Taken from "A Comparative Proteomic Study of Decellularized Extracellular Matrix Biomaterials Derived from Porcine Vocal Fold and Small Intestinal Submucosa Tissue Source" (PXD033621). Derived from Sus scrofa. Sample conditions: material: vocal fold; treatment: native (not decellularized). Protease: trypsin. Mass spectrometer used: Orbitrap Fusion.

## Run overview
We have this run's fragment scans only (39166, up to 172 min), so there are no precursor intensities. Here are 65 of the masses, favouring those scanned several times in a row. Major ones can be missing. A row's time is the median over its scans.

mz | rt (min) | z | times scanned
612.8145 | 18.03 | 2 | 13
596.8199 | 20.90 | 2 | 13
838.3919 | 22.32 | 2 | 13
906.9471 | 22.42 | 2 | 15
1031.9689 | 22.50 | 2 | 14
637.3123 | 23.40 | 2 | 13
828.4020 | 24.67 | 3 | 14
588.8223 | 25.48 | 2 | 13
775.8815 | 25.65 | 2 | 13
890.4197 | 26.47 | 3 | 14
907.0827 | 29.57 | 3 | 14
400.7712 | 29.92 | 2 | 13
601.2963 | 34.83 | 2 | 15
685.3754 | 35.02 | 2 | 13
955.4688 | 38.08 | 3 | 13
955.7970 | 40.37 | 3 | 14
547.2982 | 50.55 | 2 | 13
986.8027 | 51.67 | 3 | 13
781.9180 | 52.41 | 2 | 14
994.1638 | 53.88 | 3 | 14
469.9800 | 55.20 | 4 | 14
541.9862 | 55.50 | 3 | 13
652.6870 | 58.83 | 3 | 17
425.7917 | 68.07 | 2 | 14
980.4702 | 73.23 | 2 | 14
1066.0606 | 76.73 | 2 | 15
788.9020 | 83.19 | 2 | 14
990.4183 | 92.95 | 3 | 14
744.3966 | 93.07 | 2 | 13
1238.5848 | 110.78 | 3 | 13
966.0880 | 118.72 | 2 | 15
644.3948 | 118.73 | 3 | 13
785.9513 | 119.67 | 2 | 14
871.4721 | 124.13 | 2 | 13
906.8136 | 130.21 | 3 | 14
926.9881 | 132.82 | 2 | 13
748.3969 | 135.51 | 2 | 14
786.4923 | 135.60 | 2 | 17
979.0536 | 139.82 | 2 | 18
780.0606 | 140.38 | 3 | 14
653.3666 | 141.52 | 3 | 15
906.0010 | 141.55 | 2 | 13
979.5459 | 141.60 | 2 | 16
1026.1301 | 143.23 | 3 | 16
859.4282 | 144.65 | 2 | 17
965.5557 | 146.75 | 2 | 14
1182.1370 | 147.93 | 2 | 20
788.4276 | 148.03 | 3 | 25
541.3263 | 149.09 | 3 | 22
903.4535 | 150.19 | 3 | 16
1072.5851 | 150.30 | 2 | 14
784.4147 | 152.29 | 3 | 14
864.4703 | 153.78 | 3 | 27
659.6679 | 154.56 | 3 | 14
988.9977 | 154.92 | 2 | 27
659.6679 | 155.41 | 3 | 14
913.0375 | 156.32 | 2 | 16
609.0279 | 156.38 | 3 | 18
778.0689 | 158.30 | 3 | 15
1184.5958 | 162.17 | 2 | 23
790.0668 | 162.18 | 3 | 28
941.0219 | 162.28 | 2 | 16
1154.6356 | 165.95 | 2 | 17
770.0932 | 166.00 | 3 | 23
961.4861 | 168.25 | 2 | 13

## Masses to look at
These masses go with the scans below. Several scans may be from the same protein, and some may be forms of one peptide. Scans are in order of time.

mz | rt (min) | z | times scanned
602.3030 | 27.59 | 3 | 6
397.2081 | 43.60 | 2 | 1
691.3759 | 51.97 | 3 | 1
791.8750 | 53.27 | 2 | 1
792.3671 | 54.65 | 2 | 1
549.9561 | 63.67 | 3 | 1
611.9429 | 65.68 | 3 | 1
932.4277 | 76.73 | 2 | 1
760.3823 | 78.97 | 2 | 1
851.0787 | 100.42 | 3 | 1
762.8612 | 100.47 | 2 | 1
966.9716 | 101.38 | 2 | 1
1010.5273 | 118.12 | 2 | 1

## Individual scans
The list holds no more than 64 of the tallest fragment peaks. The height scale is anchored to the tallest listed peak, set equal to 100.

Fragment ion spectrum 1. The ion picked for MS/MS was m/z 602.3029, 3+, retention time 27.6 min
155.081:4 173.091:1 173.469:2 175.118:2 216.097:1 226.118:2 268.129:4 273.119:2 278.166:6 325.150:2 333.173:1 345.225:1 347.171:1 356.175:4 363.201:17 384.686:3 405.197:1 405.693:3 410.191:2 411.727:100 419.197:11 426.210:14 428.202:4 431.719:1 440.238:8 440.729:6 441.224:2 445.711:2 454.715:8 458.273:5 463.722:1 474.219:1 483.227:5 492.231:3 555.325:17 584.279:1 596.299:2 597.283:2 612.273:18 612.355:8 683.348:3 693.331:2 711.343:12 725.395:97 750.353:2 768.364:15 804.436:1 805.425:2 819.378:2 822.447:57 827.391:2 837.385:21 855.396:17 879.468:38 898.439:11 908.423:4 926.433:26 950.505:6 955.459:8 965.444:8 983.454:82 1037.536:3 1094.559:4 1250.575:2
Candidates:
1) QLLQEEVGAVGM(ox)EVMR | 0.50
2) QLLQEEVGAVGMEVM(ox)R | 0.35
Source protein: Probable D-lactate dehydrogenase, mitochondrial (A0A481CI88)
Annotation (best match):
| m/z | ion |
|---|---|
| 837.385 | y7 |
| 419.197 | y7^2 |
| 965.444 | y9 |
| 454.715 | y8^2 |
| 483.227 | y9^2 |
| 908.423 | y8 |
| 175.118 | y1 |
| 597.283 | y11^2 |
| 410.191 | y7-H2O^2 |
| 596.299 | precursor-H2O^3 |
| 445.711 | y8-H2O^2 |
| 819.378 | y7-H2O |
| 474.219 | y9-H2O^2 |

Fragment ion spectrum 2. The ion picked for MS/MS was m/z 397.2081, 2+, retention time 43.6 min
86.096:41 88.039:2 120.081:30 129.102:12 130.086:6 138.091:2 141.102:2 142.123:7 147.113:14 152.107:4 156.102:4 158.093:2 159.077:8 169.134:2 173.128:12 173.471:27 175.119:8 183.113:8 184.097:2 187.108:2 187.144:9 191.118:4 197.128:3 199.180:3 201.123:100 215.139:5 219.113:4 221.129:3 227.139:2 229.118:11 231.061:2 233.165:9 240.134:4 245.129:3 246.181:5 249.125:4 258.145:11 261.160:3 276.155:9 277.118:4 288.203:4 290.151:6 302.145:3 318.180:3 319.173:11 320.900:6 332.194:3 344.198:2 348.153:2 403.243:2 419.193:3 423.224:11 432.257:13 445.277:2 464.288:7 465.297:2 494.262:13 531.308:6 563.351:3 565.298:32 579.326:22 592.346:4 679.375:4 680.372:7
Candidates:
1) DLAAFEK | 0.99
Source protein: Leukotriene A(4) hydrolase (LTA4H, A0A8D0PU24)
Annotation:
| m/z | ion |
|---|---|
| 201.123 | a2 |
| 86.096 | L/I immonium |
| 565.298 | y5 |
| 120.081 | F immonium |
| 147.113 | y1 |
| 494.262 | y4 |
| 129.102 | y1-H2O |
| 229.118 | b2 |
| 423.224 | y3 |
| 258.145 | y2-H2O |
| 276.155 | y2 |
| 130.086 | y1-NH3 |
| 290.151 | int. AAF |
| 277.118 | int. FE |
| 191.118 | int. AF-CO |
| 249.125 | int. FE-CO |
| 219.113 | int. AF |
| 419.193 | int. AAFE |
| 88.039 | a1 |
| 348.153 | int. AFE |

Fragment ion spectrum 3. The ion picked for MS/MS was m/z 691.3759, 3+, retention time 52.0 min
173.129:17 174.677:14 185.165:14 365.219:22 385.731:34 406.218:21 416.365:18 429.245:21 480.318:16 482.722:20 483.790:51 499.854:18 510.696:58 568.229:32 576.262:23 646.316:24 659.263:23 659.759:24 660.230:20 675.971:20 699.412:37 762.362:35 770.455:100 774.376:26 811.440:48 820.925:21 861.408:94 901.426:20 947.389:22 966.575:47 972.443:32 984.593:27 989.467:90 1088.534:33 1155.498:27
Candidates:
1) RVLTGTAALTVQSQEDNLR | 0.90
Source protein: Leukotriene A(4) hydrolase (LTA4H, A0A8D0PU24)
Annotation:
| m/z | ion |
|---|---|
| 770.455 | b8 |
| 861.408 | y7 |
| 989.467 | y8 |
| 483.790 | b10-H2O^2 |
| 966.575 | b10-H2O |
| 699.412 | b7 |
| 385.731 | b8^2 |
| 1088.534 | y9 |
| 972.443 | y8-NH3 |
| 984.593 | b10 |
| 774.376 | y6 |
| 646.316 | y5 |

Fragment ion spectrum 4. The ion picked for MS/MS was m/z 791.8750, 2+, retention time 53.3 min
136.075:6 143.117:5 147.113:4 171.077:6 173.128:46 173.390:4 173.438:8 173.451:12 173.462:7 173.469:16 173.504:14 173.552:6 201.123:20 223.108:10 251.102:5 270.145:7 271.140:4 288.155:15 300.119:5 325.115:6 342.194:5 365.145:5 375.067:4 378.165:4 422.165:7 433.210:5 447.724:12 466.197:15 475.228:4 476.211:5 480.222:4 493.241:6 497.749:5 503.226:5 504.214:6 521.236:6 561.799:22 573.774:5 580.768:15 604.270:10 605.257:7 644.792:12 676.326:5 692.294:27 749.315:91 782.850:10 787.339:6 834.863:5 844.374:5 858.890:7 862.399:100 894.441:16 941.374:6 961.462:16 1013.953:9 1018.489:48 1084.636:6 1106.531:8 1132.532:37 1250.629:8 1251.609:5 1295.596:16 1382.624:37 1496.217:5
Candidates:
1) TVSYNGVLGPEC(cm)GTK | 0.99
Source protein: Protein-glutamine gamma-glutamyltransferase 2 (TGM2, A0A8D1U9A1)
Annotation:
| m/z | ion |
|---|---|
| 862.399 | y8 |
| 749.315 | y7 |
| 1018.489 | y10 |
| 173.128 | a2 |
| 1382.624 | y13 |
| 1132.532 | y11 |
| 692.294 | y6 |
| 201.123 | b2 |
| 961.462 | y9 |
| 1295.596 | y12 |
| 288.155 | b3 |
| 466.197 | y4 |
| 223.108 | int. SY-CO |
| 604.270 | b6-H2O |
| 270.145 | b3-H2O |
| 605.257 | b6-NH3 |
| 422.165 | int. SYNG |
| 136.075 | Y immonium |
| 433.210 | b4-H2O |
| 251.102 | int. SY |
| 365.145 | int. SYN |
| 271.140 | int. NGV |
| 147.113 | y1 |

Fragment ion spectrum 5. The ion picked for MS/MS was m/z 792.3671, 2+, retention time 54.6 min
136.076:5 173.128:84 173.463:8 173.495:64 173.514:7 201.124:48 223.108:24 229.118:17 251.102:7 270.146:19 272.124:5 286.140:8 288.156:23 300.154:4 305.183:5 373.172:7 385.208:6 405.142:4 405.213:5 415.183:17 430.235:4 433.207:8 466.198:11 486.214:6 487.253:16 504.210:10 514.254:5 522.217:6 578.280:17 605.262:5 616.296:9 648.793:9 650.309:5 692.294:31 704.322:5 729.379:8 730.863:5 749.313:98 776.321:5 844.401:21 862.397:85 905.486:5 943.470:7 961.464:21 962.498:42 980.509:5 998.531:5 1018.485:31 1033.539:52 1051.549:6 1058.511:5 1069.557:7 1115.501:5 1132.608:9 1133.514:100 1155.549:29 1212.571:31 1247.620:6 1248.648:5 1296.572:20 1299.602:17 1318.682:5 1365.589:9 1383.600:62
Relative to scan 4, this peptide measures about 0.98 Da heavier. Shared peaks include scan 4's b2, b3, y4, y6, y7, y8, y9 and y10. Shifted by that mass: scan 4's y11 to 1133.514, y12 to 1296.572, y13 to 1383.600.
Candidates:
1) TVSYN(deam)GVLGPEC(cm)GTK | 0.99
Source protein: Protein-glutamine gamma-glutamyltransferase 2 (TGM2, A0A8D1U9A1)
Annotation:
| m/z | ion |
|---|---|
| 1133.514 | y11 |
| 749.313 | y7 |
| 862.397 | y8 |
| 173.128 | a2 |
| 1383.600 | y13 |
| 201.124 | b2 |
| 1018.485 | y10 |
| 692.294 | y6 |
| 223.108 | int. SY-CO |
| 288.156 | b3 |
| 961.464 | y9 |
| 1296.572 | y12 |
| 270.146 | b3-H2O |
| 466.198 | y4 |
| 648.793 | y12^2 |
| 1365.589 | y13-H2O |
| 433.207 | b4-H2O |
| 251.102 | int. SY |
| 385.208 | int. N(deam)GVL |
| 1115.501 | y11-H2O |
| 272.124 | int. N(deam)GV |
| 305.183 | y3 |
| 605.262 | b6-H2O |
| 704.322 | b7-H2O |
| 136.076 | Y immonium |

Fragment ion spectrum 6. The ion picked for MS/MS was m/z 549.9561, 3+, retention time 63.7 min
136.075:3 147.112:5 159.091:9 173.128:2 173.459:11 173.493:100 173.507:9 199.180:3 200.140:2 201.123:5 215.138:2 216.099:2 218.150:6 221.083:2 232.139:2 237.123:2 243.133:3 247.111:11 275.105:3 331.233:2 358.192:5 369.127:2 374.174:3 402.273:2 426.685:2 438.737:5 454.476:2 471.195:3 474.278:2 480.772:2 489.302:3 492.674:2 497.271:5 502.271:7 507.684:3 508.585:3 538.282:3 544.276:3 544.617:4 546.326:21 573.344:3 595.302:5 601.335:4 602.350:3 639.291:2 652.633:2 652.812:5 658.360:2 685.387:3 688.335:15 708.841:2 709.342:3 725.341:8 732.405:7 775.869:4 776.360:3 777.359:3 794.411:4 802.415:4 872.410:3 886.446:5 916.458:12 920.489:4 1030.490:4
Candidates:
1) KVC(cm)IVGSGNWGSAIAK | 0.99
Source protein: Glycerol-3-phosphate dehydrogenase [NAD(+)] (A0A8D1GPN9)
Annotation:
| m/z | ion |
|---|---|
| 546.326 | y6 |
| 916.458 | b9 |
| 159.091 | W immonium |
| 502.271 | b4 |
| 732.405 | y7 |
| 218.150 | y2 |
| 147.112 | y1 |
| 201.123 | y2-NH3 |
| 358.192 | y7-NH3^2 |
| 886.446 | y9-NH3 |
| 601.335 | b5 |
| 802.415 | b8 |
| 1030.490 | y11-NH3 |
| 374.174 | int. VC(cm)I |
| 544.276 | precursor-NH3^3 |
| 573.344 | a5 |
| 489.302 | y5 |
| 658.360 | b6 |
| 474.278 | a4 |
| 200.140 | y2-H2O |
| 402.273 | y4 |
| 331.233 | y3 |
| 216.099 | int. GSA |

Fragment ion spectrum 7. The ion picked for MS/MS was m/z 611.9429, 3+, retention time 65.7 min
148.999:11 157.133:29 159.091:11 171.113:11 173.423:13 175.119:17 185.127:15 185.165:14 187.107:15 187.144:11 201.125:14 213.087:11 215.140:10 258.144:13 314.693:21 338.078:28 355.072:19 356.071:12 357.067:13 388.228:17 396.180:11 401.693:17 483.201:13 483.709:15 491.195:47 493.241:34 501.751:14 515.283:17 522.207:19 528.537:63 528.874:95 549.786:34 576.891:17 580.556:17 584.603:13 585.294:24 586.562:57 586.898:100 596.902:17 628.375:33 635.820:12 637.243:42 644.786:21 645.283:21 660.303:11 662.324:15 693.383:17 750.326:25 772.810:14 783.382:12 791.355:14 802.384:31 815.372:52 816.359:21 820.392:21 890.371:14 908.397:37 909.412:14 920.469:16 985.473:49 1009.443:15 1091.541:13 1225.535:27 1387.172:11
Candidates:
1) KGTDIM(ox)YTGTLDC(cm)WR | 0.99
Source protein: a variant or close relative of ADP/ATP translocase (SLC25A4, A0A4X1VRN7)
Annotation:
| m/z | ion |
|---|---|
| 637.243 | y4 |
| 908.397 | y7 |
| 750.326 | y5 |
| 522.207 | y3 |
| 175.119 | y1 |
| 515.283 | b5 |
| 662.324 | b6 |
| 1009.443 | y8 |
| 909.412 | b8-NH3 |
| 258.144 | b5^2 |
| 159.091 | W immonium |

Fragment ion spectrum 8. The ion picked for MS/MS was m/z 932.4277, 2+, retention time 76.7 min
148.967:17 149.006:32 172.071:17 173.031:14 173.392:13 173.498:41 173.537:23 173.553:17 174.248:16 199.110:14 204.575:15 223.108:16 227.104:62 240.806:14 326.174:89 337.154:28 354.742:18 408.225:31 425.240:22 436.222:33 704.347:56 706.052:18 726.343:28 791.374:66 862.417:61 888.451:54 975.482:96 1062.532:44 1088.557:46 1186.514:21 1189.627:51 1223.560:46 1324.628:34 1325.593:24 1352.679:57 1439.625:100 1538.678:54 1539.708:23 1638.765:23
Candidates:
1) PEVVDTC(cm)SLASPASIC(cm)R | 0.99
Source protein: Leukotriene A(4) hydrolase (LTA4H, A0A8D0PU24)
Annotation:
| m/z | ion |
|---|---|
| 1439.625 | y13 |
| 975.482 | y9 |
| 326.174 | b3 |
| 791.374 | y7 |
| 227.104 | b2 |
| 862.417 | y8 |
| 704.347 | y6 |
| 1538.678 | y14 |
| 1223.560 | y11 |
| 1062.532 | y10 |
| 425.240 | b4 |
| 199.110 | a2 |

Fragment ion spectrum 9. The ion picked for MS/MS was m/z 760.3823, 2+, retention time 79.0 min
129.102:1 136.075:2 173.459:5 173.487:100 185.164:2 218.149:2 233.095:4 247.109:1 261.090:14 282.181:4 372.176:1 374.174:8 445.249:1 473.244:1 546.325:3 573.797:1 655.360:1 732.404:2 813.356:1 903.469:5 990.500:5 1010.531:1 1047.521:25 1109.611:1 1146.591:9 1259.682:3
Against scan 6, this peptide measures about 128.10 Da lighter. The peaks in common include scan 6's y2, y6 and y7. Moved by the same mass: that scan's b4 to 374.174 (b3 here), b5 to 473.244 (b4 here).
Candidates:
1) VC(cm)IVGSGNWGSAIAK | 0.99
Source protein: Glycerol-3-phosphate dehydrogenase [NAD(+)] (A0A8D1GPN9)
Annotation:
| m/z | ion |
|---|---|
| 1047.521 | y11 |
| 261.090 | b2 |
| 1146.591 | y12 |
| 374.174 | b3 |
| 990.500 | y10 |
| 903.469 | y9 |
| 233.095 | a2 |
| 546.325 | y6 |
| 1259.682 | y13 |
| 218.149 | y2 |
| 732.404 | y7 |
| 129.102 | y1-H2O |
| 573.797 | y12^2 |
| 473.244 | b4 |
| 445.249 | a4 |

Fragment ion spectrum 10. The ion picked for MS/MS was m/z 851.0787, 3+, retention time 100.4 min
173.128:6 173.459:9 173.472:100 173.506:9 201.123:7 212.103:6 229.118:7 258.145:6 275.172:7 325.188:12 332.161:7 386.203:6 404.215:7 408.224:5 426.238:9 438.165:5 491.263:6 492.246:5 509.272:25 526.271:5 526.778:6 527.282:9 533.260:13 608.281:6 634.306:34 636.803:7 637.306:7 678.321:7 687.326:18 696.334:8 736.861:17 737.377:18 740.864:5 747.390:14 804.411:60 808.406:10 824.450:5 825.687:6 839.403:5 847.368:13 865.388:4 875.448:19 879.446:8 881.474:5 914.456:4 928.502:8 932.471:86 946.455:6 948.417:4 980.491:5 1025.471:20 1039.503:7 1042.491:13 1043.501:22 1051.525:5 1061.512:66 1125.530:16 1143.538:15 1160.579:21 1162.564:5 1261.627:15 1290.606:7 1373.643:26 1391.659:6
Candidates:
1) NPLTTPLSGC(cm)TFTVEGAGLTEEQK | 0.95
Source protein: Protein-glutamine gamma-glutamyltransferase 2 (TGM2, A0A8D1U9A1)
Annotation:
| m/z | ion |
|---|---|
| 932.471 | y9 |
| 1061.512 | y10 |
| 804.411 | y7 |
| 634.306 | y5 |
| 1373.643 | b13-H2O |
| 509.272 | b5-H2O |
| 1043.501 | y10-H2O |
| 1160.579 | y11 |
| 1025.471 | b10-NH3 |
| 875.448 | y8 |
| 1125.530 | b11-H2O |
| 1261.627 | y12 |
| 1143.538 | b11 |
| 747.390 | y6 |
| 533.260 | y4 |
| 1042.491 | b10 |
| 325.188 | b3 |
| 527.282 | b5 |
| 426.238 | b4 |
| 696.334 | y13-NH3^2 |
| 275.172 | y2 |
| 404.215 | y3 |
| 201.123 | int. LS |
| 229.118 | int. VE |
| 1290.606 | b12 |
| 173.128 | int. LS-CO |
| 258.145 | y2-NH3 |
| 386.203 | y3-H2O |
| 1391.659 | b13 |
| 212.103 | b2 |
| 824.450 | b8 |
| 408.224 | b4-H2O |
| 881.474 | b9 |
| 914.456 | y9-H2O |

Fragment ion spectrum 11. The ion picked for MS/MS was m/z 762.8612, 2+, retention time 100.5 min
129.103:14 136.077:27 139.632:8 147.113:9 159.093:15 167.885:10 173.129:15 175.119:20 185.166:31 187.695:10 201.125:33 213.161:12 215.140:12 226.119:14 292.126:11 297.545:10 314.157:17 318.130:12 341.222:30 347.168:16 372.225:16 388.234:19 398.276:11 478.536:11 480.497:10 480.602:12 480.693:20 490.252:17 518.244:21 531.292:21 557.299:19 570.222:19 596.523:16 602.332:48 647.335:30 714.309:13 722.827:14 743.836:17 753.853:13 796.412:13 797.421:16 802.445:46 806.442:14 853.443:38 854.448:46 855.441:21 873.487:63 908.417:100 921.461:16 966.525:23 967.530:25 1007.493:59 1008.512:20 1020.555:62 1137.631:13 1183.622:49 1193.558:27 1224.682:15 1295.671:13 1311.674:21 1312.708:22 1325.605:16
Candidates:
1) VTMWVFEEDVGGR | 0.99
Source protein: Glycerol-3-phosphate dehydrogenase [NAD(+)] (A0A8D1GPN9)
Annotation:
| m/z | ion |
|---|---|
| 908.417 | y8 |
| 1007.493 | y9 |
| 201.125 | b2 |
| 1193.558 | y10 |
| 518.244 | b4 |
| 175.119 | y1 |
| 388.234 | y4 |
| 490.252 | a4 |
| 314.157 | b3-H2O |
| 159.093 | W immonium |
| 173.129 | a2 |
| 753.853 | precursor-H2O^2 |

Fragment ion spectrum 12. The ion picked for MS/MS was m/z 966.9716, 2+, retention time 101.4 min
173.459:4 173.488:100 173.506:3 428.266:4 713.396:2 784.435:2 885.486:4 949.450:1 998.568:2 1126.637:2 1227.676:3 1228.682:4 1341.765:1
Candidates:
1) AC(cm)GDSTLTQITAGLDPVGR | 0.90
Source protein: Guanine nucleotide-binding protein G(I)/G(S)/G(T) subunit beta-2 (A0A480ZG01)
Annotation:
| m/z | ion |
|---|---|
| 885.486 | y9 |
| 1228.682 | y12 iso1 |
| 428.266 | y4 |
| 1227.676 | y12 |
| 998.568 | y10 |
| 784.435 | y8 |
| 713.396 | y7 |
| 1126.637 | y11 |

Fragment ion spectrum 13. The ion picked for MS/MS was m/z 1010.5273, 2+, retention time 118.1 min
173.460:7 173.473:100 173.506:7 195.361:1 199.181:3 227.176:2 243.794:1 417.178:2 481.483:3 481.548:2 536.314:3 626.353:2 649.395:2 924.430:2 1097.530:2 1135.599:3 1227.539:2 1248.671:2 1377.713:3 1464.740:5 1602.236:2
Candidates:
1) LINSQSELEDEILFLEK | 0.90
Source protein: Melanoma inhibitory activity protein 2 (MIA2, A0A287A6D5)
Annotation:
| m/z | ion |
|---|---|
| 1464.740 | y12 |
| 199.181 | a2 |
| 536.314 | y4 |
| 1135.599 | y9 |
| 1377.713 | y11 |
| 1248.671 | y10 |
| 649.395 | y5 |
| 227.176 | b2 |

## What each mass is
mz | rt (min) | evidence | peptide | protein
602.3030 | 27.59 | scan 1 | QLLQEEVGAVGM(ox)EVMR (site uncertain) | Probable D-lactate dehydrogenase, mitochondrial (A0A481CI88)
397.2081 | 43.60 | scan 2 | DLAAFEK | LTA4H
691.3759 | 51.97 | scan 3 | RVLTGTAALTVQSQEDNLR | LTA4H
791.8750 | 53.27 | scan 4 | TVSYNGVLGPEC(cm)GTK | TGM2
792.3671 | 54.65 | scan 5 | TVSYN(deam)GVLGPEC(cm)GTK | TGM2
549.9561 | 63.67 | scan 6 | KVC(cm)IVGSGNWGSAIAK | Glycerol-3-phosphate dehydrogenase [NAD(+)] (A0A8D1GPN9)
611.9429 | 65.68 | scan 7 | KGTDIM(ox)YTGTLDC(cm)WR | a variant or close relative of SLC25A4
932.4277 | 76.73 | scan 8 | PEVVDTC(cm)SLASPASIC(cm)R | LTA4H
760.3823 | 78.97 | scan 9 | VC(cm)IVGSGNWGSAIAK | Glycerol-3-phosphate dehydrogenase [NAD(+)] (A0A8D1GPN9)
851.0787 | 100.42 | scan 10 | NPLTTPLSGC(cm)TFTVEGAGLTEEQK | TGM2
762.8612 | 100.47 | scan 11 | VTMWVFEEDVGGR | Glycerol-3-phosphate dehydrogenase [NAD(+)] (A0A8D1GPN9)
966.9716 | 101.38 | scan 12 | AC(cm)GDSTLTQITAGLDPVGR | Guanine nucleotide-binding protein G(I)/G(S)/G(T) subunit beta-2 (A0A480ZG01)
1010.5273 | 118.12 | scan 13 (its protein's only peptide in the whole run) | LINSQSELEDEILFLEK | MIA2 (rests on one peptide)

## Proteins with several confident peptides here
- Scans 2, 3 and 8: 3 peptides of Leukotriene A(4) hydrolase (LTA4H, A0A8D0PU24). These scans cover residues 2-18, 33-51 and 575-581 of its 612 residues.
- Scans 4, 5 and 10: 2 peptides of Protein-glutamine gamma-glutamyltransferase 2 (TGM2, A0A8D1U9A1). These scans cover residues 513-527 and 611-634 of its 687 residues.
- Scans 6, 9 and 11: 3 peptides of Glycerol-3-phosphate dehydrogenase [NAD(+)] (A0A8D1GPN9). These scans cover residues 5-20 and 36-48 of its 349 residues.